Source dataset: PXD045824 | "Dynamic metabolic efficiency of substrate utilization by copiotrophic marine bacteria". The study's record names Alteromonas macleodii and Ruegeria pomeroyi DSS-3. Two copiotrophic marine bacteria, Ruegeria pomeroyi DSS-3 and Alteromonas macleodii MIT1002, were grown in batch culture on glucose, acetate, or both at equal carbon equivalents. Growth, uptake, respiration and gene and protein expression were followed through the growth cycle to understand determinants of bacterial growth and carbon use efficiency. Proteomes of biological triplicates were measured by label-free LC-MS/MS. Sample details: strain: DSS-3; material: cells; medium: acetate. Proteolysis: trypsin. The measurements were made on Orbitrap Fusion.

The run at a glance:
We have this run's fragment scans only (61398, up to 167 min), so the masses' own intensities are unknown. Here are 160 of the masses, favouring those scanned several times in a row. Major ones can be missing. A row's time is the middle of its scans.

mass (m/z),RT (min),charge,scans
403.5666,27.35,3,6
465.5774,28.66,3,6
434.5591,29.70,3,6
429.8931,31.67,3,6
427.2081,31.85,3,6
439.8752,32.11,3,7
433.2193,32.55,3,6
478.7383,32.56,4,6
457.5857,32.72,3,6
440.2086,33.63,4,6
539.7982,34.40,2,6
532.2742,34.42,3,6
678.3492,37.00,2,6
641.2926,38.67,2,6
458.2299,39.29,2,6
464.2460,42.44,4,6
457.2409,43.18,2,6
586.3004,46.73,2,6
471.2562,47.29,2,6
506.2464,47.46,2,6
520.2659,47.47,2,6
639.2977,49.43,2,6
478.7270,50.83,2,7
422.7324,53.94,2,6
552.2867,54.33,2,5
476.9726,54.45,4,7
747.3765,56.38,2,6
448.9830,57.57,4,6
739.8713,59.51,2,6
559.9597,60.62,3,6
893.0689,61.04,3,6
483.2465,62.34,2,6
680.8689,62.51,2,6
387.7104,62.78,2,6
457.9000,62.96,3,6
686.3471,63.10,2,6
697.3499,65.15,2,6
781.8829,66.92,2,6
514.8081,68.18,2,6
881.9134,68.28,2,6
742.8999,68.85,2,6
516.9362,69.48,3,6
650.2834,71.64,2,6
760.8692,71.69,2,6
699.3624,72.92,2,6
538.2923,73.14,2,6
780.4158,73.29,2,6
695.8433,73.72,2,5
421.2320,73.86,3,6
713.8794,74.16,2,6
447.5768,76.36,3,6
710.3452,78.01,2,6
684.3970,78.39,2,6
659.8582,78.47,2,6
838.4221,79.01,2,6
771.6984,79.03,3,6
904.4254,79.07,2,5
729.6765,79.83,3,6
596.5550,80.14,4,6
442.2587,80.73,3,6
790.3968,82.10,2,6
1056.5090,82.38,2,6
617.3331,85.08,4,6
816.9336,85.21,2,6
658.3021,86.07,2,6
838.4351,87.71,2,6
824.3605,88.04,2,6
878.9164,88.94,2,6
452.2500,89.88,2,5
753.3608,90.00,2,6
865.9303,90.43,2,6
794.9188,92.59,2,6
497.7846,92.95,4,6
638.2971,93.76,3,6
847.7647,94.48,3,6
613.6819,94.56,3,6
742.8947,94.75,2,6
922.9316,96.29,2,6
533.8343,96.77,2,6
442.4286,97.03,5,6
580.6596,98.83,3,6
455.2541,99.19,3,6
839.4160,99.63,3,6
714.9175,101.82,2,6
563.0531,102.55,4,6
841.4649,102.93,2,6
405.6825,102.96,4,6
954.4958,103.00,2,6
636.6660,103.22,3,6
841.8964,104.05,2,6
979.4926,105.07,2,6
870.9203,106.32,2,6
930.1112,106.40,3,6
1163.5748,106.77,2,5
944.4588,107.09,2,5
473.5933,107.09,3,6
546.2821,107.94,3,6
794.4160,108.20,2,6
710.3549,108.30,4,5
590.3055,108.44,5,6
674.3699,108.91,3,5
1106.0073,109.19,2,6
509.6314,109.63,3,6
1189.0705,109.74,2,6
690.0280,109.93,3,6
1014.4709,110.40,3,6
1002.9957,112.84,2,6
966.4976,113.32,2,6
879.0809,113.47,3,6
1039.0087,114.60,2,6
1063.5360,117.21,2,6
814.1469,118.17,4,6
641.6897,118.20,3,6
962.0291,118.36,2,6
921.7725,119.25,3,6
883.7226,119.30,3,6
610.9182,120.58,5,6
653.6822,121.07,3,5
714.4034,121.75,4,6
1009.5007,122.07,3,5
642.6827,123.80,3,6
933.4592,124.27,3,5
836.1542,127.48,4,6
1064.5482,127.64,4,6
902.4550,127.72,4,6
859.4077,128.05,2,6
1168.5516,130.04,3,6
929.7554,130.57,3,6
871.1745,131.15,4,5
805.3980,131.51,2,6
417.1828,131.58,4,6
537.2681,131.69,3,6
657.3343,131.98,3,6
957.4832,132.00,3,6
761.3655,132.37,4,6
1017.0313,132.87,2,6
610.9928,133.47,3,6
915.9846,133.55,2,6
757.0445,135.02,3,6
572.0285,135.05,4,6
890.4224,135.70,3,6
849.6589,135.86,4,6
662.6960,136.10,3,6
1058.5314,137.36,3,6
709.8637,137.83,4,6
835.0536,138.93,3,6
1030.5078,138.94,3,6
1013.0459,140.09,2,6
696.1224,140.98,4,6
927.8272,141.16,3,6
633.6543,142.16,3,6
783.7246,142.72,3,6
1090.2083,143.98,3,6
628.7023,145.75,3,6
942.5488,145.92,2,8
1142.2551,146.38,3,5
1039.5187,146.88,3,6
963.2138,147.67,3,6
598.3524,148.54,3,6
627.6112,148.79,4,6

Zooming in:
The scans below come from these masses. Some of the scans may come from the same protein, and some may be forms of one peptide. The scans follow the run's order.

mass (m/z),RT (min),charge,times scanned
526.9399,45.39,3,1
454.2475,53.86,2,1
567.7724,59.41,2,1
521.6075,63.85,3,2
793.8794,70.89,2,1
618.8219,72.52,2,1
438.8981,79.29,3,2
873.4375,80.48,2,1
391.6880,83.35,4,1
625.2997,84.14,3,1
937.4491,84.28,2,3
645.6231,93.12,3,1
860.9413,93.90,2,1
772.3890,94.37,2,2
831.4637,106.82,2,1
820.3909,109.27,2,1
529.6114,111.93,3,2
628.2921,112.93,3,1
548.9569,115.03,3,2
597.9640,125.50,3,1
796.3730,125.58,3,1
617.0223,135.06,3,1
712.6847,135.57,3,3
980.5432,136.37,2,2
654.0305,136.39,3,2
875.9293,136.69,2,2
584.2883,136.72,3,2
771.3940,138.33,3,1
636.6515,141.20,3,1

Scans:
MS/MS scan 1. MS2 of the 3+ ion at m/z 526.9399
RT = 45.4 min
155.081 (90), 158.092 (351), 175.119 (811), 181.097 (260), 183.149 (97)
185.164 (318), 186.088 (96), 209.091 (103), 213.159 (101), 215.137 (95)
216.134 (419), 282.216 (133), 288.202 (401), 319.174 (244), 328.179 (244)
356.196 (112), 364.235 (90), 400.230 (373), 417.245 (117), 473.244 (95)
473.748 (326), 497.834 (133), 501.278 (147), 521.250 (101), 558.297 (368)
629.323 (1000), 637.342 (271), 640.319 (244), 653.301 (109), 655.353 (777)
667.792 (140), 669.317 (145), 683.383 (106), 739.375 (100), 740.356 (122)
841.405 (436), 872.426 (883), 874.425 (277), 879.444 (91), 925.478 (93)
Interpretation: IIHM[+15.9949]EVGQPGTGAPR
Estimated confidence: confident
Ions assigned: [(158.092, "y1-NH3"), (175.119, "y1"), (319.174, "y7-H2O^2"), (328.179, "y7^2"), (364.235, "b3"), (400.230, "y4"), (501.278, "y5"), (558.297, "y6"), (637.342, "y7-H2O"), (640.319, "b5"), (655.353, "y7"), (739.375, "b6")]

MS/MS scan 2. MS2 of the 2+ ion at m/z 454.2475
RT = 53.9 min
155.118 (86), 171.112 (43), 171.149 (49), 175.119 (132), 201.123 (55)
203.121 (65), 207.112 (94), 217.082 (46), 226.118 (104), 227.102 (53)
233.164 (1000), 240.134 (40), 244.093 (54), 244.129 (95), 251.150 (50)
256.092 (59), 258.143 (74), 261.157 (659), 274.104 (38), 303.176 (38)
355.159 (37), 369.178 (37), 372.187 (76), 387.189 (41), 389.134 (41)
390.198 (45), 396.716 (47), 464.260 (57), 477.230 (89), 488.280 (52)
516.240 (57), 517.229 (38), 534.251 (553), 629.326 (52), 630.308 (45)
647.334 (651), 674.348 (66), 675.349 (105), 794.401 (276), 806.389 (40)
Interpretation: IFIGSENK
Estimated confidence: confident
Ions assigned: [(171.112, "internal-IG"), (217.082, "internal-SE"), (233.164, "a2"), (240.134, "internal-IGS-H2O"), (244.093, "internal-EN"), (244.129, "y2-NH3"), (256.092, "internal-GSE-H2O"), (258.143, "internal-IGS"), (261.157, "b2"), (274.104, "internal-GSE"), (372.187, "y3-H2O"), (387.189, "internal-IGSE"), (390.198, "y3"), (477.230, "y4"), (516.240, "y5-H2O"), (517.229, "y5-NH3"), (534.251, "y5"), (629.326, "b6-H2O"), (630.308, "y6-NH3"), (647.334, "b6"), (794.401, "y7")]

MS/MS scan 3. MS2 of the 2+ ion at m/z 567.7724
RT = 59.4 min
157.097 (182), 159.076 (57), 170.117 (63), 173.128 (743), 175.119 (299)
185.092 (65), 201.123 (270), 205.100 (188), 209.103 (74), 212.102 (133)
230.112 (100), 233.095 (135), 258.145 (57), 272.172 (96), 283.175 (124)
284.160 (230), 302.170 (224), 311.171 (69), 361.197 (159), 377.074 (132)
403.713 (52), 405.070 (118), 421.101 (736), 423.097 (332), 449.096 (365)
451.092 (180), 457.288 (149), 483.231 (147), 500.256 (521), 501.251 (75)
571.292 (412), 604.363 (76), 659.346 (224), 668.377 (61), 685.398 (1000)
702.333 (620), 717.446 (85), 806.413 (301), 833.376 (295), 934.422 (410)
Interpretation: no peptide assigned

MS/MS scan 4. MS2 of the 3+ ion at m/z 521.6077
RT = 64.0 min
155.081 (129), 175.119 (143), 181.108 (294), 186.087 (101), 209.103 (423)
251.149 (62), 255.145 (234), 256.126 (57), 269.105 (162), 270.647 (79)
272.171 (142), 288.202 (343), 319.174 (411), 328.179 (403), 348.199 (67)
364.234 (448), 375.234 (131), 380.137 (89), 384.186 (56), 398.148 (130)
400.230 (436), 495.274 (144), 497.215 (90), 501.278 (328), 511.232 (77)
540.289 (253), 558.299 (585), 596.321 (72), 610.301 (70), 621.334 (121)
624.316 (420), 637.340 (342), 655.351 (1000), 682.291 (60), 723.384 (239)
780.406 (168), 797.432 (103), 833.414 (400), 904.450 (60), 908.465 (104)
Compared with scan 1, the neutral mass is about 16.00 Da lighter. Shared peaks include that scan's b3, y1, y4, y5, y6, y7 and y7^2. Shifted by that mass: that scan's b5 to 624.316, b6 to 723.384.
Interpretation: IIHMEVGQPGTGAPR
Estimated confidence: confident
Ions assigned: [(155.081, "internal-PG"), (175.119, "y1"), (186.087, "internal-GQ"), (251.149, "internal-IH"), (255.145, "y2-NH3"), (256.126, "internal-PGT"), (269.105, "internal-HM"), (270.647, "y6-H2O^2"), (272.171, "y2"), (319.174, "y7-H2O^2"), (328.179, "y7^2"), (364.234, "b3"), (380.137, "internal-HME-H2O"), (384.186, "internal-QPGT"), (398.148, "internal-HME"), (400.230, "y4"), (495.274, "b4"), (497.215, "internal-HMEV"), (501.278, "y5"), (511.232, "internal-IHME"), (540.289, "y6-H2O"), (558.299, "y6"), (596.321, "a5"), (624.316, "b5"), (637.340, "y7-H2O"), (655.351, "y7"), (723.384, "b6"), (780.406, "b7"), (908.465, "b8")]

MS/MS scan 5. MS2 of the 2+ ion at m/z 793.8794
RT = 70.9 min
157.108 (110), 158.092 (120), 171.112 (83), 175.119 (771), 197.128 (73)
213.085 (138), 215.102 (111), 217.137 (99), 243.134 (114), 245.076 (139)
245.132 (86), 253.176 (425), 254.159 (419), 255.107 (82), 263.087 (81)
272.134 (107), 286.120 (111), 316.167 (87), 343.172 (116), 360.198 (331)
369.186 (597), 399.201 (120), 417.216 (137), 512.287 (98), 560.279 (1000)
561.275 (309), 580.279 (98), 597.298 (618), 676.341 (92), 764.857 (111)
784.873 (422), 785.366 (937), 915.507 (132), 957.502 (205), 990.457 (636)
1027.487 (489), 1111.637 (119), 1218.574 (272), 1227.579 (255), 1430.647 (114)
Interpretation: RPDLDFAPDAEANR
Estimated confidence: confident
Ions assigned: [(157.108, "y1-H2O"), (158.092, "y1-NH3"), (175.119, "y1"), (213.085, "internal-PD"), (254.159, "b2"), (272.134, "y2-NH3"), (316.167, "internal-FAP"), (343.172, "y3-NH3"), (360.198, "y3"), (369.186, "b3"), (399.201, "b7-H2O^2"), (560.279, "y5"), (580.279, "b5-NH3"), (597.298, "b5"), (784.873, "precursor-H2O^2"), (785.366, "precursor-NH3^2"), (990.457, "y9"), (1027.487, "b9"), (1218.574, "y11"), (1227.579, "b11"), (1430.647, "y13")]

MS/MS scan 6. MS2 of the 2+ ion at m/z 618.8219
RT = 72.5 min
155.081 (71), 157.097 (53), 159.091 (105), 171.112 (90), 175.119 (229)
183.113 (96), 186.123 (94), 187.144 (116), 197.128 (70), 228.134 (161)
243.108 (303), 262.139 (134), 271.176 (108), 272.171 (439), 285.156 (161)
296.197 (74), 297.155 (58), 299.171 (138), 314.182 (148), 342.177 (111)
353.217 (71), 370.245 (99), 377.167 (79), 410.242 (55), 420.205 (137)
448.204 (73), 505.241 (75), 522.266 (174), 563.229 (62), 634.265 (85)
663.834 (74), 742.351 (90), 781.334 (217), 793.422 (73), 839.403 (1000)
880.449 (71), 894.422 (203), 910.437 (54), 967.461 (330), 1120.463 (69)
Interpretation: VGIGAPGYPSYR
Estimated confidence: confident
Ions assigned: [(157.097, "b2"), (175.119, "y1"), (228.134, "internal-GIG"), (299.171, "internal-GIGA"), (420.205, "y7^2"), (505.241, "y4-NH3"), (522.266, "y4"), (742.351, "y6"), (839.403, "y7"), (910.437, "y8"), (967.461, "y9")]
Probably mixed in: GANVIFADADDK (2+, m/z 618.30): b3 243.108, y2 262.139, b4 342.177, y3 377.167, y4 448.204, y5 563.229, y6 634.265, y7 781.334, y8 894.422

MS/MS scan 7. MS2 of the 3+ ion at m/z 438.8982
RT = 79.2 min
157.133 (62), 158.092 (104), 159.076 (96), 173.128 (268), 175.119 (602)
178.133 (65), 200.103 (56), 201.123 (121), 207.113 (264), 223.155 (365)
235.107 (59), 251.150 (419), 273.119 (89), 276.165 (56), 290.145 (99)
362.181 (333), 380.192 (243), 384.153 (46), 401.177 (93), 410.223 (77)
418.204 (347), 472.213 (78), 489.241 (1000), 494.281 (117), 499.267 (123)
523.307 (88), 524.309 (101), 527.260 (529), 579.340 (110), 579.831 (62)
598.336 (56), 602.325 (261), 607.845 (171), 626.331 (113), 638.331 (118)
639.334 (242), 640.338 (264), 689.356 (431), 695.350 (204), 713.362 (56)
Interpretation: HIEFVSLAQDR
Estimated confidence: confident
Ions assigned: [(158.092, "y1-NH3"), (173.128, "internal-SL-CO"), (175.119, "y1"), (200.103, "internal-AQ"), (201.123, "internal-SL"), (223.155, "a2"), (251.150, "b2"), (273.119, "y2-NH3"), (290.145, "y2"), (362.181, "b3-H2O"), (380.192, "b3"), (401.177, "y3-NH3"), (418.204, "y3"), (472.213, "y4-NH3"), (489.241, "y4"), (499.267, "a4"), (527.260, "b4"), (598.336, "a5"), (602.325, "y5"), (626.331, "b5"), (689.356, "y6"), (695.350, "b6-H2O"), (713.362, "b6")]

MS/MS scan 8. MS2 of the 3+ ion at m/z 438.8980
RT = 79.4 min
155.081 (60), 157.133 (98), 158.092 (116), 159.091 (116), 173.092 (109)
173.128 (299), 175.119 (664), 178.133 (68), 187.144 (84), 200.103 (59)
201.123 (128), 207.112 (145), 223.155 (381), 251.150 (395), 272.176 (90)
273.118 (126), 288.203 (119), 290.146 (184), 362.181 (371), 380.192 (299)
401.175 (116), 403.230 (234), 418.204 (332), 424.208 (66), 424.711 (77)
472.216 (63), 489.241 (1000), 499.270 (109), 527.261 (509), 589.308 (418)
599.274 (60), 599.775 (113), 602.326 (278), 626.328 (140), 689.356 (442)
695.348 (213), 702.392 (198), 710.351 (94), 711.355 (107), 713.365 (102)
The same precursor as scan 7 and at about the same time. Recurring here: that scan's b5, b6, y1, y2, y3, y4, y5 and y6.
Interpretation: HIEFVSLAQDR
Estimated confidence: confident
Ions assigned: [(158.092, "y1-NH3"), (173.128, "internal-SL-CO"), (175.119, "y1"), (200.103, "internal-AQ"), (201.123, "internal-SL"), (223.155, "a2"), (251.150, "b2"), (273.118, "y2-NH3"), (290.146, "y2"), (362.181, "b3-H2O"), (380.192, "b3"), (401.175, "y3-NH3"), (418.204, "y3"), (472.216, "y4-NH3"), (489.241, "y4"), (527.261, "b4"), (589.308, "y10^2"), (602.326, "y5"), (626.328, "b5"), (689.356, "y6"), (695.348, "b6-H2O"), (713.365, "b6")]

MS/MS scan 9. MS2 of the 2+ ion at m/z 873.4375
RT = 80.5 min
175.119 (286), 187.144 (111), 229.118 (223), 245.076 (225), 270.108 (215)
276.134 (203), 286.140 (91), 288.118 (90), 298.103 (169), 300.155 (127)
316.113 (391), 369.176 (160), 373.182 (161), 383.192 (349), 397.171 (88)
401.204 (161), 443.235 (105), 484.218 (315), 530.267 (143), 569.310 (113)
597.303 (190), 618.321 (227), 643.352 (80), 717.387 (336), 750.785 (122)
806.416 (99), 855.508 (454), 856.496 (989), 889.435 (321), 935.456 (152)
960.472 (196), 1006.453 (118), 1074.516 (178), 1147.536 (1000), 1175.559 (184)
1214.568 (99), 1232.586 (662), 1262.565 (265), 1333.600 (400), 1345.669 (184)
Interpretation: LDATLGTNAGDVGGTLDR
Estimated confidence: confident
Ions assigned: [(175.119, "y1"), (229.118, "b2"), (270.108, "internal-DAT-H2O"), (288.118, "internal-DAT"), (300.155, "b3"), (383.192, "b4-H2O"), (401.204, "b4"), (618.321, "y6"), (717.387, "y7"), (889.435, "y9"), (960.472, "y10"), (1074.516, "y11"), (1175.559, "y12"), (1214.568, "y13-H2O"), (1232.586, "y13"), (1345.669, "y14")]
Probably mixed in: EDAVADPDEYLSGPNR (2+, m/z 874.39): b2 245.076, b3 316.113, y4 443.235, y5 530.267, y6 643.352, y7 806.416, y8 935.456, y10 1147.536, y11 1262.565, y12 1333.600

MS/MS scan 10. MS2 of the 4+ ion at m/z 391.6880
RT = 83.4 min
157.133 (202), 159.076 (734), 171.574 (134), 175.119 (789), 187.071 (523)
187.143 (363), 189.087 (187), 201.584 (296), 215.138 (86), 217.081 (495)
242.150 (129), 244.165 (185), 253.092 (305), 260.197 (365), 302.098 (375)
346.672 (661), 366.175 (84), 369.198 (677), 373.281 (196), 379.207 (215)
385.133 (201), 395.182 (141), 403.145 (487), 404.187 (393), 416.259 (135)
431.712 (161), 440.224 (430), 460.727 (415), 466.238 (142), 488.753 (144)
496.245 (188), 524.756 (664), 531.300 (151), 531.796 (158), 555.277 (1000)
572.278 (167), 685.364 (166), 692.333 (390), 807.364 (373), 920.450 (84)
Interpretation: DADTLGALDHWGHR
Estimated confidence: confident
Ions assigned: [(159.076, "a2"), (175.119, "y1"), (187.071, "b2"), (187.143, "internal-TL-CO"), (189.087, "internal-DT-CO"), (215.138, "internal-TL"), (217.081, "internal-DT"), (242.150, "internal-LGA"), (253.092, "internal-DH"), (302.098, "b3"), (346.672, "y5^2"), (366.175, "internal-LDH"), (369.198, "y3"), (385.133, "b4-H2O"), (395.182, "y6-H2O^2"), (403.145, "b4"), (404.187, "y6^2"), (460.727, "y7^2"), (496.245, "y8^2"), (524.756, "y9^2"), (555.277, "y4"), (692.333, "y5"), (807.364, "y6"), (920.450, "y7")]

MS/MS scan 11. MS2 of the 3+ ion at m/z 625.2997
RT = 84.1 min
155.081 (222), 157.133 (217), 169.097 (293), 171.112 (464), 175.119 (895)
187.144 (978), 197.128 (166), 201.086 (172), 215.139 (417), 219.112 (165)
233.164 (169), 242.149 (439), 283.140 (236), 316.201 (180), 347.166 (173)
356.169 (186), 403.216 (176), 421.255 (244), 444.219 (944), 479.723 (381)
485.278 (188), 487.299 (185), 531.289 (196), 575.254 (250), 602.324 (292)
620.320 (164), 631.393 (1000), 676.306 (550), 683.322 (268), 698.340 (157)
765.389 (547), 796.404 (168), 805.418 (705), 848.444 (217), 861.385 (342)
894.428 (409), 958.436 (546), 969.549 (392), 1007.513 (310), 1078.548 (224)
Interpretation: EALDSVTLSPGQTMPGDR
Estimated confidence: fairly confident
Ions assigned: [(175.119, "y1"), (201.086, "b2"), (283.140, "internal-PGQ"), (347.166, "y3"), (444.219, "y4"), (479.723, "y9^2"), (575.254, "y5"), (676.306, "y6"), (861.385, "y8"), (958.436, "y9")]
Probably mixed in: AFHVGGNIATTPGDVVYR (3+, m/z 625.32): b2 219.112, b3 356.169, b7 683.322, b8 796.404, y7 805.418, y9 1007.513, y10 1078.548

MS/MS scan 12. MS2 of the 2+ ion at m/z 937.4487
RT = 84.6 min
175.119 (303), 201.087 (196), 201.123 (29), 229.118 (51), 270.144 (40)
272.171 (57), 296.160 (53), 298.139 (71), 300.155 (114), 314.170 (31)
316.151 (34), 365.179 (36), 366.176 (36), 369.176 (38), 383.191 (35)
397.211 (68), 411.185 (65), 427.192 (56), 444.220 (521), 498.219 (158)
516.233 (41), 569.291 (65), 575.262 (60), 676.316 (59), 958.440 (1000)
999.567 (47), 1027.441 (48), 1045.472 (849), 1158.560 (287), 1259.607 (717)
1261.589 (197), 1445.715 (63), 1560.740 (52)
Same neutral mass as scan 11, in a different charge state and at about the same time. The peaks in common include scan 11's b2, y1, y4, y5, y6 and y9.
Interpretation: EALDSVTLSPGQTMPGDR
Estimated confidence: confident
Ions assigned: [(175.119, "y1"), (201.087, "b2"), (201.123, "internal-VT"), (229.118, "internal-LD"), (296.160, "b3-H2O"), (298.139, "internal-LDS-H2O"), (300.155, "internal-ALD"), (314.170, "b3"), (316.151, "internal-LDS"), (411.185, "b4-H2O"), (427.192, "y4-NH3"), (444.220, "y4"), (498.219, "b5-H2O"), (516.233, "b5"), (575.262, "y5"), (676.316, "y6"), (958.440, "y9"), (1045.472, "y10"), (1158.560, "y11"), (1259.607, "y12"), (1445.715, "y14"), (1560.740, "y15")]

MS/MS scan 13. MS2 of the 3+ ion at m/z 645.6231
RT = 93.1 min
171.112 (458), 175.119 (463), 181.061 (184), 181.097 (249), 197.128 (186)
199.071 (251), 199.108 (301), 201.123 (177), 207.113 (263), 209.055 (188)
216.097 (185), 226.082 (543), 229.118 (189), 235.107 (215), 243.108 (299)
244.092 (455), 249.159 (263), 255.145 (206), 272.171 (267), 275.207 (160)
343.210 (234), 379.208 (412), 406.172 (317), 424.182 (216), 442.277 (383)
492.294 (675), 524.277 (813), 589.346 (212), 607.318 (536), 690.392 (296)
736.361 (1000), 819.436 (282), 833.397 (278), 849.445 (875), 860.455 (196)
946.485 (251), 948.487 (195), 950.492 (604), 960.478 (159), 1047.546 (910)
Interpretation: unassigned
Several fragments fit a peptide of similar m/z: AYVEEEEAPVETFVAPR (3+, m/z 645.98): y1 175.119, b2 235.107, y2 272.171, y3 343.210, y4 442.277, y5 589.346, y6 690.392, y7 819.436

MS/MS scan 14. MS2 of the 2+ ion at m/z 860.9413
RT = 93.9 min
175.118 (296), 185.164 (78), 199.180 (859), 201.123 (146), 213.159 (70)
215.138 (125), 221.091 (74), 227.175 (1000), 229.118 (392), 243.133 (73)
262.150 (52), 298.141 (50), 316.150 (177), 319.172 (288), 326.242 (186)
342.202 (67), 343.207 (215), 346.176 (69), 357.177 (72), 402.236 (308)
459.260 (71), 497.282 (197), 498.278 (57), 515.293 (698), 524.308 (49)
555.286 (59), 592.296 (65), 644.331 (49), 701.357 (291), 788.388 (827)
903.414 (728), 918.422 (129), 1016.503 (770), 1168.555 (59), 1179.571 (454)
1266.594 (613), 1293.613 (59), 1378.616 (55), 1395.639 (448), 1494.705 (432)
Interpretation: LIVESYLDSGEPVGSR
Estimated confidence: confident
Ions assigned: [(175.118, "y1"), (185.164, "internal-IV-CO"), (199.180, "a2"), (201.123, "internal-VE-CO"), (213.159, "internal-IV"), (227.175, "b2"), (229.118, "internal-VE"), (262.150, "y2"), (298.141, "internal-VES-H2O"), (316.150, "internal-VES"), (319.172, "y3"), (326.242, "b3"), (342.202, "internal-IVE"), (497.282, "y5-H2O"), (515.293, "y5"), (524.308, "b5-H2O"), (644.331, "y6"), (701.357, "y7"), (788.388, "y8"), (903.414, "y9"), (1016.503, "y10"), (1179.571, "y11"), (1266.594, "y12"), (1378.616, "y13-NH3"), (1395.639, "y13"), (1494.705, "y14")]

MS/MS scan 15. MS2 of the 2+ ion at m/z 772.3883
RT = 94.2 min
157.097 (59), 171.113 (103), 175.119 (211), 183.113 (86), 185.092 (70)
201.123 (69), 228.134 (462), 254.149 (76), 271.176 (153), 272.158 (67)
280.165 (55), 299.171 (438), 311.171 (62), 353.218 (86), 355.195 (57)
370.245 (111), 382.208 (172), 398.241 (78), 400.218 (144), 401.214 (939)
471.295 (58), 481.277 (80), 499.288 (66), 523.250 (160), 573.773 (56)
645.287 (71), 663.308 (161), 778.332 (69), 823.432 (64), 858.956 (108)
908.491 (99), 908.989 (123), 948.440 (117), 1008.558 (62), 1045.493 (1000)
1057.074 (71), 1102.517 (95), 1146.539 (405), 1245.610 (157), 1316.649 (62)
Interpretation: AGVAVTPGLDFDPER
Estimated confidence: confident
Ions assigned: [(157.097, "internal-GV"), (171.113, "internal-VA"), (175.119, "y1"), (183.113, "internal-VT-H2O"), (201.123, "internal-VT"), (228.134, "b3"), (254.149, "internal-AVT-H2O"), (271.176, "a4"), (272.158, "internal-AVT"), (299.171, "b4"), (355.195, "internal-VTPG"), (370.245, "a5"), (398.241, "b5"), (401.214, "y3"), (471.295, "a6"), (481.277, "b6-H2O"), (499.288, "b6"), (523.250, "y9^2"), (573.773, "y10^2"), (645.287, "internal-PGLDFD"), (663.308, "y5"), (778.332, "y6"), (948.440, "y8"), (1045.493, "y9"), (1146.539, "y10"), (1245.610, "y11"), (1316.649, "y12")]

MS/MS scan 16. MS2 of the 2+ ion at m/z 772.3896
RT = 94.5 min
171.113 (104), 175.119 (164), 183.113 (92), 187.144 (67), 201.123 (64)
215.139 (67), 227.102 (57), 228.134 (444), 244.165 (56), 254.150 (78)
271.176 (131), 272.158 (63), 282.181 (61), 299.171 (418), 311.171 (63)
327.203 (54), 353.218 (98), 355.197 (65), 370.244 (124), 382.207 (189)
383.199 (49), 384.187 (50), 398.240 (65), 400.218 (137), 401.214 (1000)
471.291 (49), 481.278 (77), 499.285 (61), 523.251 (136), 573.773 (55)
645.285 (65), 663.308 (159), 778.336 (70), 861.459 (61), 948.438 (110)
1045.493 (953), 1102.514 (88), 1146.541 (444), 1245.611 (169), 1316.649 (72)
Same precursor as scan 15 and at about the same time. The peaks in common include that scan's y6, y8, y9, y9^2, y10, y10^2, y11 and y12.
Interpretation: AGVAVTPGLDFDPER
Estimated confidence: confident
Ions assigned: [(171.113, "internal-VA"), (175.119, "y1"), (183.113, "internal-VT-H2O"), (201.123, "internal-VT"), (227.102, "internal-PE"), (228.134, "b3"), (254.150, "internal-AVT-H2O"), (271.176, "a4"), (272.158, "internal-AVT"), (299.171, "b4"), (327.203, "internal-GVAV"), (355.197, "internal-VTPG"), (370.244, "a5"), (383.199, "y3-H2O"), (384.187, "y3-NH3"), (398.240, "b5"), (401.214, "y3"), (471.291, "a6"), (481.278, "b6-H2O"), (499.285, "b6"), (523.251, "y9^2"), (573.773, "y10^2"), (645.285, "internal-PGLDFD"), (663.308, "y5"), (778.336, "y6"), (948.438, "y8"), (1045.493, "y9"), (1146.541, "y10"), (1245.611, "y11"), (1316.649, "y12")]

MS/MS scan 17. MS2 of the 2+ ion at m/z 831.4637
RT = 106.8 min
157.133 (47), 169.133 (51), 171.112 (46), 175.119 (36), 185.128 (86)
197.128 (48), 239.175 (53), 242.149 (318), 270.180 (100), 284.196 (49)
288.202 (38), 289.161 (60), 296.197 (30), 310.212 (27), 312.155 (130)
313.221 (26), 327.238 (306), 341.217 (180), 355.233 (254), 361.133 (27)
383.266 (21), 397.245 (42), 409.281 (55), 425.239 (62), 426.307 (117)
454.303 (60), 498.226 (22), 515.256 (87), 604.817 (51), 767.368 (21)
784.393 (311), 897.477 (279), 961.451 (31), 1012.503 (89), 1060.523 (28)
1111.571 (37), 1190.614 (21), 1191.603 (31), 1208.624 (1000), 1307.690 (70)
Interpretation: ALGLVPVDLPTAPENR
Estimated confidence: confident
Ions assigned: [(157.133, "a2"), (169.133, "internal-VP-CO"), (171.112, "internal-LG"), (175.119, "y1"), (185.128, "b2"), (197.128, "internal-VP"), (242.149, "b3"), (270.180, "internal-GLV"), (284.196, "internal-LGL"), (289.161, "y2"), (296.197, "internal-VPV"), (310.212, "internal-LVP"), (312.155, "internal-PVD"), (327.238, "a4"), (355.233, "b4"), (383.266, "internal-LGLV"), (409.281, "internal-LVPV"), (425.239, "internal-PVDL"), (426.307, "a5"), (454.303, "b5"), (498.226, "y4-NH3"), (515.256, "y4"), (604.817, "y11^2"), (767.368, "y7-NH3"), (784.393, "y7"), (897.477, "y8"), (1012.503, "y9"), (1111.571, "y10"), (1190.614, "y11-H2O"), (1191.603, "y11-NH3"), (1208.624, "y11"), (1307.690, "y12")]

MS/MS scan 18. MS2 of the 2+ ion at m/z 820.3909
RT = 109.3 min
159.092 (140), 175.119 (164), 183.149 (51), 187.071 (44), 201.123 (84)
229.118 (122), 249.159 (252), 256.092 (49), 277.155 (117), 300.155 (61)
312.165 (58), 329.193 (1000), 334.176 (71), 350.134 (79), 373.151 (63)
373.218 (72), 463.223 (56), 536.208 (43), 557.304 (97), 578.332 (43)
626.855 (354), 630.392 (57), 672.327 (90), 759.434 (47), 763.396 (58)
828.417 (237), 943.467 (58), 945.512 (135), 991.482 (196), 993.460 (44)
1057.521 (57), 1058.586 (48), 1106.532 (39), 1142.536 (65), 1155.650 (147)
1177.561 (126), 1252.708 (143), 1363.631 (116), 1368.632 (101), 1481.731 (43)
Interpretation: LYGEWYGVDLDPGR
Estimated confidence: confident
Ions assigned: [(159.092, "imm(W)"), (175.119, "y1"), (187.071, "internal-GE"), (249.159, "a2"), (277.155, "b2"), (312.165, "y3-NH3"), (329.193, "y3"), (334.176, "b3"), (350.134, "internal-YGE"), (373.151, "internal-GEW"), (463.223, "b4"), (557.304, "y5"), (672.327, "y6"), (828.417, "y8"), (991.482, "y9"), (1177.561, "y10"), (1363.631, "y12")]
Probably mixed in: IDAGSEPGIHIFDLDDTSVTEAR (3+, m/z 820.06): b2 229.118, b3 300.155, y7 763.396, y10 1106.532, y12 1368.632

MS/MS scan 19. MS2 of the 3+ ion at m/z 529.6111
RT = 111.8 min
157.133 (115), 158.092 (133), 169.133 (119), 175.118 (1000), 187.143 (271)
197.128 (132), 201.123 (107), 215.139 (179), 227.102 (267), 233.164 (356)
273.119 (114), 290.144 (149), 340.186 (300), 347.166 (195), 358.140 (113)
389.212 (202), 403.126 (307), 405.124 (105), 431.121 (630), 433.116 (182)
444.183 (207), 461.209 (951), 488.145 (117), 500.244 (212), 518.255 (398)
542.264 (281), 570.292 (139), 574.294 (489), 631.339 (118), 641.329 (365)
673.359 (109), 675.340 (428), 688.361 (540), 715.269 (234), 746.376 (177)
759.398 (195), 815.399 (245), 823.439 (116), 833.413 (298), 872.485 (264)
Interpretation: VPELMAISATLNGDR
Estimated confidence: confident
Ions assigned: [(158.092, "y1-NH3"), (169.133, "a2"), (175.118, "y1"), (187.143, "internal-TL-CO"), (197.128, "b2"), (201.123, "internal-IS"), (215.139, "internal-TL"), (227.102, "internal-PE"), (273.119, "y2-NH3"), (290.144, "y2"), (340.186, "internal-PEL"), (347.166, "y3"), (444.183, "y4-NH3"), (461.209, "y4"), (542.264, "internal-PELMA"), (570.292, "b5"), (574.294, "y5"), (631.339, "y12^2"), (641.329, "b6"), (675.340, "y6"), (746.376, "y7"), (815.399, "y8-H2O"), (823.439, "b8-H2O"), (833.413, "y8")]

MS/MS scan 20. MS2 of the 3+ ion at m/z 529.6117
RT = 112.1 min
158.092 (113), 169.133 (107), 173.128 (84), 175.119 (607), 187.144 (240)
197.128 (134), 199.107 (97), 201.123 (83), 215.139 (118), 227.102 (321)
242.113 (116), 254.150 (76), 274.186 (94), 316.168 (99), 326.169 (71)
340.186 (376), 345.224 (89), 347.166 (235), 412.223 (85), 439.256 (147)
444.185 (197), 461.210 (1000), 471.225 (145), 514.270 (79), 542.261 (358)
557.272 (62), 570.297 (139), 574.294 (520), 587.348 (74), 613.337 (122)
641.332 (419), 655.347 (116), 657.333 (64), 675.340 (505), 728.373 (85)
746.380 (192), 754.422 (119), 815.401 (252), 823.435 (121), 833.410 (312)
The same precursor as scan 19 and at about the same time. The peaks in common include scan 19's b6, y1, y3, y4, y5, y6, y7 and y8.
Interpretation: VPELMAISATLNGDR
Estimated confidence: confident
Ions assigned: [(158.092, "y1-NH3"), (169.133, "a2"), (173.128, "internal-IS-CO"), (175.119, "y1"), (187.144, "internal-TL-CO"), (197.128, "b2"), (199.107, "internal-PE-CO"), (201.123, "internal-IS"), (215.139, "internal-TL"), (227.102, "internal-PE"), (316.168, "internal-LMA"), (326.169, "b3"), (340.186, "internal-PEL"), (347.166, "y3"), (439.256, "b4"), (444.185, "y4-NH3"), (461.210, "y4"), (471.225, "internal-PELM"), (542.261, "internal-PELMA"), (557.272, "y5-NH3"), (570.297, "b5"), (574.294, "y5"), (613.337, "a6"), (641.332, "b6"), (655.347, "internal-PELMAI"), (657.333, "y6-H2O"), (675.340, "y6"), (728.373, "y7-H2O"), (746.380, "y7"), (754.422, "b7"), (815.401, "y8-H2O"), (823.435, "b8-H2O"), (833.410, "y8")]

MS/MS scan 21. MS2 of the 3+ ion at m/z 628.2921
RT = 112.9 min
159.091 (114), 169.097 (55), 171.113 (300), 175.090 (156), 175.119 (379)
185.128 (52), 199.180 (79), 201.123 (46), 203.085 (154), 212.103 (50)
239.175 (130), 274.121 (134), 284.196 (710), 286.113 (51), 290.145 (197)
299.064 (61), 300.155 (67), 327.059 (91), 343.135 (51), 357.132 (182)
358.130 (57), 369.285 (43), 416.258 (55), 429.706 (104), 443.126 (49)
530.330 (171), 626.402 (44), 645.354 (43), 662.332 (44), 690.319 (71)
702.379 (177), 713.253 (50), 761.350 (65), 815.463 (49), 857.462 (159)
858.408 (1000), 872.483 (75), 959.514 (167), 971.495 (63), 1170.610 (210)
Interpretation: unassigned

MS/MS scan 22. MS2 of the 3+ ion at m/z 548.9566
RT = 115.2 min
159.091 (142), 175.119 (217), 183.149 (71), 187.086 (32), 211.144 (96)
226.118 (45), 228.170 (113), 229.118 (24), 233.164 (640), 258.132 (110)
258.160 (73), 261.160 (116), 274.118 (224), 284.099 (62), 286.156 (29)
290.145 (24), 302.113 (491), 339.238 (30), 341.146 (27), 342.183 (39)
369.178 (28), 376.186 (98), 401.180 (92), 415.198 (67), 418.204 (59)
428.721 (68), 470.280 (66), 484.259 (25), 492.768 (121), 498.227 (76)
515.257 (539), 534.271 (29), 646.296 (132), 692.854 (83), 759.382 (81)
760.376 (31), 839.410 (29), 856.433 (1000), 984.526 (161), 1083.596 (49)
Interpretation: FLDWVKPLMPQDR
Estimated confidence: confident
Ions assigned: [(159.091, "imm(W)"), (175.119, "y1"), (183.149, "internal-PL-CO"), (211.144, "internal-PL"), (226.118, "internal-PQ"), (228.170, "internal-VK"), (229.118, "internal-LD"), (233.164, "a2"), (258.132, "y4^2"), (258.160, "internal-WV-CO"), (261.160, "b2"), (274.118, "internal-DW-CO"), (286.156, "internal-WV"), (290.145, "y2"), (302.113, "internal-DW"), (339.238, "internal-KPL"), (341.146, "internal-PQD"), (342.183, "internal-PLM"), (376.186, "b3"), (401.180, "y3-NH3"), (415.198, "internal-LDW"), (418.204, "y3"), (428.721, "y7^2"), (470.280, "internal-KPLM"), (484.259, "y8-NH3^2"), (492.768, "y8^2"), (498.227, "y4-NH3"), (515.257, "y4"), (646.296, "y5"), (692.854, "y11^2"), (759.382, "y6"), (839.410, "y7-NH3"), (856.433, "y7"), (984.526, "y8"), (1083.596, "y9")]

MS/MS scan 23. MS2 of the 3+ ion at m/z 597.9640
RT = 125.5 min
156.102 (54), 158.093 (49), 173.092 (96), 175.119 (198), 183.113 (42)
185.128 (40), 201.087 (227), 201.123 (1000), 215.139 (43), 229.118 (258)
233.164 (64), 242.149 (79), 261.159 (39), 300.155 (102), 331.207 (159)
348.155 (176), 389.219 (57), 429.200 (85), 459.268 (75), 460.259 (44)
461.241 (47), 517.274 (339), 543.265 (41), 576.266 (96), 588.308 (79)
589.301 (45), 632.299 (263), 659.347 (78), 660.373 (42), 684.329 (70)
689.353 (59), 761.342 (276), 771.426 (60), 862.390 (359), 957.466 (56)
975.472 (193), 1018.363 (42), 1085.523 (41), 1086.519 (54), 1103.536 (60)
Interpretation: DIAEFLQLTEDGEGVR
Estimated confidence: confident
Ions assigned: [(158.093, "y1-NH3"), (173.092, "internal-AE-CO"), (175.119, "y1"), (185.128, "internal-IA"), (201.087, "internal-AE"), (201.123, "a2"), (215.139, "internal-LT"), (229.118, "b2"), (233.164, "internal-FL-CO"), (242.149, "internal-LQ"), (261.159, "internal-FL"), (300.155, "b3"), (331.207, "y3"), (348.155, "internal-AEF"), (389.219, "internal-FLQ"), (429.200, "b4"), (461.241, "internal-IAEF"), (517.274, "y5"), (543.265, "y10-H2O^2"), (576.266, "b5"), (632.299, "y6"), (689.353, "b6"), (761.342, "y7"), (862.390, "y8"), (957.466, "y9-H2O"), (975.472, "y9"), (1085.523, "y10-H2O"), (1086.519, "y10-H2O iso1"), (1103.536, "y10")]

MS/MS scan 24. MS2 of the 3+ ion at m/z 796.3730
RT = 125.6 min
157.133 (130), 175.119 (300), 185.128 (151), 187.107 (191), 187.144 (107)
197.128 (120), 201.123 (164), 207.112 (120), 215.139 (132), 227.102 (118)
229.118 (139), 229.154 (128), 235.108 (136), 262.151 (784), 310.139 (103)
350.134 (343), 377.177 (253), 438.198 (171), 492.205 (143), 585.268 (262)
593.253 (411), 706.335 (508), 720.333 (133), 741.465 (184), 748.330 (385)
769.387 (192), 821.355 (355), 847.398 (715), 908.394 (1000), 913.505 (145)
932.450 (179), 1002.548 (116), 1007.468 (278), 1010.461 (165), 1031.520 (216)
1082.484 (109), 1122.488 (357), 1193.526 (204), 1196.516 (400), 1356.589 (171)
Interpretation: IAPPDGAFYVYADVSDLTDDSR
Estimated confidence: confident
Ions assigned: [(157.133, "a2"), (175.119, "y1"), (185.128, "b2"), (187.107, "internal-VS"), (187.144, "internal-LT-CO"), (197.128, "internal-LT-H2O"), (201.123, "internal-DL-CO"), (207.112, "internal-YA-CO"), (215.139, "internal-LT"), (229.118, "internal-DL"), (235.108, "internal-YA"), (262.151, "y2"), (310.139, "internal-PPD"), (350.134, "internal-YAD"), (377.177, "y3"), (438.198, "internal-PPDGA"), (492.205, "y4"), (585.268, "internal-PPDGAF"), (593.253, "y5"), (706.335, "y6"), (769.387, "b8"), (821.355, "y7"), (908.394, "y8"), (932.450, "b9"), (1007.468, "y9"), (1031.520, "b10"), (1122.488, "y10"), (1193.526, "y11"), (1356.589, "y12")]

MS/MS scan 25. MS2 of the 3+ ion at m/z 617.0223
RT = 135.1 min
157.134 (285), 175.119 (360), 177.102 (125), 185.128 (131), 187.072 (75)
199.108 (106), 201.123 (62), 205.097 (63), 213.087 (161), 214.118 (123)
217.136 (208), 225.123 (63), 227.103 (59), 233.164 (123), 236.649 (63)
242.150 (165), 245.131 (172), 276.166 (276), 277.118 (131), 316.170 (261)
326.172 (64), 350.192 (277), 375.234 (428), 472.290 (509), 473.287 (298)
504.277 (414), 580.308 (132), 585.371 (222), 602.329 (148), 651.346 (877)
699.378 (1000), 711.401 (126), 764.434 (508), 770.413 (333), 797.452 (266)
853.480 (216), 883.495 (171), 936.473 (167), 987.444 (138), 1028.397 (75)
Interpretation: LQLDGLAAALLAPEVQAR
Estimated confidence: confident
Ions assigned: [(175.119, "y1"), (214.118, "internal-AAA"), (225.123, "b2-NH3"), (242.150, "b2"), (326.172, "internal-PEV"), (350.192, "y6^2"), (473.287, "y4"), (602.329, "y5"), (699.378, "y6"), (711.401, "b7"), (764.434, "b8-H2O"), (770.413, "y7"), (853.480, "b9"), (883.495, "y8")]

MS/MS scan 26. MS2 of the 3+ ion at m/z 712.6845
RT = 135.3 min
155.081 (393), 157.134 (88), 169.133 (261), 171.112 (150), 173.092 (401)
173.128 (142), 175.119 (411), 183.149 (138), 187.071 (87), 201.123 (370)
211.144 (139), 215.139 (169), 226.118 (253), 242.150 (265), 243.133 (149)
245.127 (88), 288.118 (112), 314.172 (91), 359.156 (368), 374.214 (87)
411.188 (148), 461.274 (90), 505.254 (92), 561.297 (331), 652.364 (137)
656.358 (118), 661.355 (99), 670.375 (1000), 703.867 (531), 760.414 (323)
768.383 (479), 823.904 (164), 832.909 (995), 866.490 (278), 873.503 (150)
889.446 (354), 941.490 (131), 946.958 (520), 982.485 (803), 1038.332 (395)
Interpretation: ATADIEEGLDRLEAFMQAR
Estimated confidence: confident
Ions assigned: [(155.081, "b2-H2O"), (171.112, "internal-GL"), (173.092, "b2"), (175.119, "y1"), (187.071, "internal-AD"), (215.139, "internal-IE-CO"), (226.118, "b3-H2O"), (243.133, "internal-IE"), (288.118, "internal-TAD"), (314.172, "internal-LEA"), (359.156, "b4"), (374.214, "y3"), (505.254, "y4"), (561.297, "y9^2"), (703.867, "y12^2"), (768.383, "y13^2"), (823.904, "y14-H2O^2"), (832.909, "y14^2"), (889.446, "y15^2"), (946.958, "y16^2"), (982.485, "y17^2")]

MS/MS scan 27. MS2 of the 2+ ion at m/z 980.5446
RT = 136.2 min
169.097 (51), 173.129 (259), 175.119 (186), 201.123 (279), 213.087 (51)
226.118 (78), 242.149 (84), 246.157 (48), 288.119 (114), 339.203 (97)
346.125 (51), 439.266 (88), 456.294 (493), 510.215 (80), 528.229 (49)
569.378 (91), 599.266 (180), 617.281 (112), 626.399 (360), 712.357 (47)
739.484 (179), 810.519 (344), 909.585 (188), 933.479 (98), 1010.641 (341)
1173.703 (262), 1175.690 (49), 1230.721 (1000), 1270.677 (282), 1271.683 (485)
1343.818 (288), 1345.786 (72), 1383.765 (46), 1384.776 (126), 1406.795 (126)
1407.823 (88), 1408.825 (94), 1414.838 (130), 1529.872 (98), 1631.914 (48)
Interpretation: SLETDALGYTVALGLPALR
Estimated confidence: confident
Ions assigned: [(169.097, "internal-PA"), (173.129, "a2"), (175.119, "y1"), (201.123, "b2"), (242.149, "internal-ALG"), (288.119, "internal-TDA"), (339.203, "internal-GLPA"), (346.125, "internal-ETD"), (439.266, "y4-NH3"), (456.294, "y4"), (528.229, "b5-H2O"), (569.378, "y5"), (599.266, "b6-H2O"), (617.281, "b6"), (626.399, "y6"), (712.357, "b7-H2O"), (739.484, "y7"), (810.519, "y8"), (909.585, "y9"), (1010.641, "y10"), (1173.703, "y11"), (1230.721, "y12"), (1343.818, "y13"), (1414.838, "y14"), (1529.872, "y15")]

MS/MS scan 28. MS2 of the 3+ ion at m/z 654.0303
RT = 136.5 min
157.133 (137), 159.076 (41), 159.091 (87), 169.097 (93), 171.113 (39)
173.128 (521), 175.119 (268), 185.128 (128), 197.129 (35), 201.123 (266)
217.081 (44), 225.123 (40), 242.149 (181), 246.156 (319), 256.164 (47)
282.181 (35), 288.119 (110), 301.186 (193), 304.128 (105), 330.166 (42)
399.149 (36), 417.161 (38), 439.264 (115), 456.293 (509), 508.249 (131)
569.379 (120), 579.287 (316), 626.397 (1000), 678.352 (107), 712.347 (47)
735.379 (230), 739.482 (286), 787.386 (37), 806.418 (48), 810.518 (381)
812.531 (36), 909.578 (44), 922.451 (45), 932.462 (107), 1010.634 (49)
The same neutral mass as scan 27, in a different charge state and at about the same time. Recurring here: scan 27's b2, y1, y4, y5, y6, y7, y8 and y10.
Interpretation: SLETDALGYTVALGLPALR
Estimated confidence: confident
Ions assigned: [(157.133, "internal-AL-CO"), (169.097, "internal-PA"), (171.113, "internal-LG"), (173.128, "a2"), (175.119, "y1"), (185.128, "internal-AL"), (201.123, "b2"), (217.081, "internal-TD"), (242.149, "internal-ALG"), (282.181, "internal-LPA"), (288.119, "internal-TDA"), (330.166, "b3"), (417.161, "internal-ETDA"), (439.264, "y4-NH3"), (456.293, "y4"), (569.379, "y5"), (626.397, "y6"), (712.347, "b7-H2O"), (739.482, "y7"), (787.386, "b8"), (810.518, "y8"), (1010.634, "y10")]

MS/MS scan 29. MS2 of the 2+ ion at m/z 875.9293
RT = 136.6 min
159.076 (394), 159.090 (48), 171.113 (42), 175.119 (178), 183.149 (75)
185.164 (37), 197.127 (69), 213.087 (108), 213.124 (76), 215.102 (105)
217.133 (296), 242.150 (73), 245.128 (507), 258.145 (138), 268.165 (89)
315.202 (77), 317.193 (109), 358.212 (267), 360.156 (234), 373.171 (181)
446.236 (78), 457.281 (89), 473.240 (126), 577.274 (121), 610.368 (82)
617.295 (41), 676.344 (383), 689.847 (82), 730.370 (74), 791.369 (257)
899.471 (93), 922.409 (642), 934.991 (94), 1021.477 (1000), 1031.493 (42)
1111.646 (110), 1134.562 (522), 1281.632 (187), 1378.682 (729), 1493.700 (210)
Interpretation: SAVDPFIVMDVMEAAR
Estimated confidence: confident
Ions assigned: [(159.076, "b2"), (171.113, "internal-AV"), (175.119, "y1"), (213.087, "internal-DP"), (215.102, "internal-VD"), (217.133, "internal-PF-CO"), (245.128, "internal-PF"), (258.145, "b3"), (317.193, "y3"), (358.212, "internal-PFI"), (360.156, "internal-DPF"), (373.171, "b4"), (446.236, "y4"), (457.281, "internal-PFIV"), (473.240, "internal-DPFI"), (577.274, "y5"), (617.295, "b6"), (676.344, "y6"), (689.847, "y12^2"), (730.370, "b7"), (791.369, "y7"), (922.409, "y8"), (1021.477, "y9"), (1134.562, "y10"), (1281.632, "y11"), (1378.682, "y12"), (1493.700, "y13")]

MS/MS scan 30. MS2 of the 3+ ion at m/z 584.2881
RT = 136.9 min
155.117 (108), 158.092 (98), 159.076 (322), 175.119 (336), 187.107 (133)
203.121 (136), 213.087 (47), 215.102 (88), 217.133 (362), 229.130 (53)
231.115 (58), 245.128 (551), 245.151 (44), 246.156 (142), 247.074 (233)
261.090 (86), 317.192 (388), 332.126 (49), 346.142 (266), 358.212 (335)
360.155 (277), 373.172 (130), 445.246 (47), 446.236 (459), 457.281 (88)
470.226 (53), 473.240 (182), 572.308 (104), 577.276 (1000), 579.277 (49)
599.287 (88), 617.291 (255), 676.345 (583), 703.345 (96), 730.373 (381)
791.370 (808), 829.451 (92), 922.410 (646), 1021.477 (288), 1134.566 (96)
The same neutral mass as scan 29, at another charge and at about the same time. Shared peaks include scan 29's y3, y4, y5, y6, y7, y8, y9 and y10.
Interpretation: SAVDPFIVMDVMEAAR
Estimated confidence: confident
Ions assigned: [(158.092, "y1-NH3"), (159.076, "b2"), (175.119, "y1"), (187.107, "internal-VD-CO"), (203.121, "internal-VM-CO"), (213.087, "internal-DP"), (215.102, "internal-VD"), (217.133, "internal-PF-CO"), (229.130, "y2-NH3"), (231.115, "internal-VM"), (245.128, "internal-PF"), (246.156, "y2"), (247.074, "internal-MD"), (261.090, "internal-ME"), (317.192, "y3"), (332.126, "internal-MEA"), (346.142, "internal-VMD"), (358.212, "internal-PFI"), (360.155, "internal-DPF"), (373.172, "b4"), (446.236, "y4"), (457.281, "internal-PFIV"), (470.226, "b5"), (473.240, "internal-DPFI"), (577.276, "y5"), (599.287, "b6-H2O"), (617.291, "b6"), (676.345, "y6"), (703.345, "internal-PFIVMD"), (730.373, "b7"), (791.370, "y7"), (829.451, "b8"), (922.410, "y8"), (1021.477, "y9"), (1134.566, "y10")]

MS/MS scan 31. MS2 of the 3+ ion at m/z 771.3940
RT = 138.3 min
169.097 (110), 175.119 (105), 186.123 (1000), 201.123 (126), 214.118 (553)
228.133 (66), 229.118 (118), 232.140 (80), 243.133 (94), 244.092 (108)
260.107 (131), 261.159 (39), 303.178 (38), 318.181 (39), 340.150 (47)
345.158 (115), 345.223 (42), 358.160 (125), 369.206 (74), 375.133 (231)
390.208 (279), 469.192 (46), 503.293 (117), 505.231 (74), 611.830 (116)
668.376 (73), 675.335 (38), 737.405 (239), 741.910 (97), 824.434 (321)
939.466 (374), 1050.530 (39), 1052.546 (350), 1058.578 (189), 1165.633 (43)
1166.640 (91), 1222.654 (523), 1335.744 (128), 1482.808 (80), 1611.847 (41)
Interpretation: NVMQDLEFLGLLDSPHISAGR
Estimated confidence: confident
Ions assigned: [(175.119, "y1"), (186.123, "a2"), (201.123, "internal-IS"), (214.118, "b2"), (229.118, "internal-DL"), (232.140, "y2"), (243.133, "internal-LE"), (244.092, "internal-QD"), (260.107, "internal-MQ"), (261.159, "internal-FL"), (303.178, "y3"), (318.181, "internal-FLG"), (340.150, "internal-DLE-H2O"), (345.158, "b3"), (358.160, "internal-DLE"), (369.206, "y7^2"), (375.133, "internal-MQD"), (390.208, "y4"), (503.293, "y5"), (505.231, "internal-DLEF"), (611.830, "y12^2"), (668.376, "y13^2"), (737.405, "y7"), (741.910, "y14^2"), (824.434, "y8"), (939.466, "y9"), (1052.546, "y10"), (1165.633, "y11"), (1222.654, "y12"), (1335.744, "y13"), (1482.808, "y14"), (1611.847, "y15")]

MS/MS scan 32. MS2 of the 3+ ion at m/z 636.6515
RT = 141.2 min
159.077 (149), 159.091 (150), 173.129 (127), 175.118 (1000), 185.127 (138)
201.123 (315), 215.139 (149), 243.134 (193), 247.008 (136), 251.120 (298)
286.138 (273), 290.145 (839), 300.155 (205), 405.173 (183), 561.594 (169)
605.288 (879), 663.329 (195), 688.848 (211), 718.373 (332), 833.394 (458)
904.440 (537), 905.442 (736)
Interpretation: MFVDGLLEVADLSLDDR
Estimated confidence: confident
Ions assigned: [(173.129, "internal-LS-CO"), (175.118, "y1"), (201.123, "internal-LS"), (215.139, "internal-LE-CO"), (243.134, "internal-LE"), (251.120, "a2"), (286.138, "internal-DGL"), (290.145, "y2"), (300.155, "internal-EVA"), (405.173, "y3"), (605.288, "y5"), (718.373, "y6"), (833.394, "y7"), (904.440, "y8"), (905.442, "b8")]

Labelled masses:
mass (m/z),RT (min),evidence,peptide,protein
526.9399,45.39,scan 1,IIHM[+15.9949]EVGQPGTGAPR,Aminotransferase (Q5LQA4)
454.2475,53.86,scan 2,IFIGSENK,hrcA
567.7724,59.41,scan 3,not assigned,-
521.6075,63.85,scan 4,IIHMEVGQPGTGAPR,Aminotransferase (Q5LQA4)
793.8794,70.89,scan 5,RPDLDFAPDAEANR,MOSC domain protein (Q5LW12)
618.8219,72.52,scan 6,VGIGAPGYPSYR,Aminotransferase (Q5LQA4)
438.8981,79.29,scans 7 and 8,HIEFVSLAQDR,hrcA
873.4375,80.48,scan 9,LDATLGTNAGDVGGTLDR,hrcA
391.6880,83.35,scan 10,DADTLGALDHWGHR,MOSC domain protein (Q5LW12)
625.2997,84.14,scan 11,EALDSVTLSPGQTMPGDR,MOSC domain protein (Q5LW12)
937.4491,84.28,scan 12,EALDSVTLSPGQTMPGDR,MOSC domain protein (Q5LW12)
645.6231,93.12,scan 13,not assigned,-
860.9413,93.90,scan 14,LIVESYLDSGEPVGSR,hrcA
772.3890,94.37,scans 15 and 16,AGVAVTPGLDFDPER,Aminotransferase (Q5LQA4)
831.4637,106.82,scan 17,ALGLVPVDLPTAPENR,Aminotransferase (Q5LQA4)
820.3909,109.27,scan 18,LYGEWYGVDLDPGR,Aminotransferase (Q5LQA4)
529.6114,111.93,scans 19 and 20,VPELMAISATLNGDR,MOSC domain protein (Q5LW12)
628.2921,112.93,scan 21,not assigned,-
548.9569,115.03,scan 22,FLDWVKPLMPQDR,MOSC domain protein (Q5LW12)
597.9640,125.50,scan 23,DIAEFLQLTEDGEGVR,hrcA
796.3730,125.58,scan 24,IAPPDGAFYVYADVSDLTDDSR,Aminotransferase (Q5LQA4)
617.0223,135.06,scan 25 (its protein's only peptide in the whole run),LQLDGLAAALLAPEVQAR,"Lipoprotein, putative (Q5LTZ2) (rests on one peptide)"
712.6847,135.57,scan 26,ATADIEEGLDRLEAFMQAR,Aminotransferase (Q5LQA4)
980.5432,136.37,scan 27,SLETDALGYTVALGLPALR,Aminotransferase (Q5LQA4)
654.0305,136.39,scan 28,SLETDALGYTVALGLPALR,Aminotransferase (Q5LQA4)
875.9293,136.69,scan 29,SAVDPFIVMDVMEAAR,Aminotransferase (Q5LQA4)
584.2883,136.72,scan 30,SAVDPFIVMDVMEAAR,Aminotransferase (Q5LQA4)
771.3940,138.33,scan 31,NVMQDLEFLGLLDSPHISAGR,hrcA
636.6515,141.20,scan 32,MFVDGLLEVADLSLDDR,hrcA

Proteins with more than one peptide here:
- Scans 1, 4, 6, 15, 16, 17, 18, 24, 26, 27, 28, 29 and 30: 9 peptides of Aminotransferase (SPO2589, Q5LQA4). These scans cover residues 15-30, 39-53, 62-80, 86-99, 124-135, 140-155, 313-334, 344-358 and 370-388 of its 389 residues.
- Scans 2, 7, 8, 9, 14, 23, 31 and 32: 7 peptides of Heat-inducible transcription repressor HrcA (hrcA, Q5LWF5). These scans cover residues 21-36, 53-73, 82-98, 101-118, 144-154 and 274-297 of its 354 residues.
- Scans 5, 10, 11, 12, 19, 20 and 22: 5 peptides of MOSC domain protein (SPO0531, Q5LW12). These scans cover residues 19-36, 64-78, 86-112 and 209-222 of its 245 residues.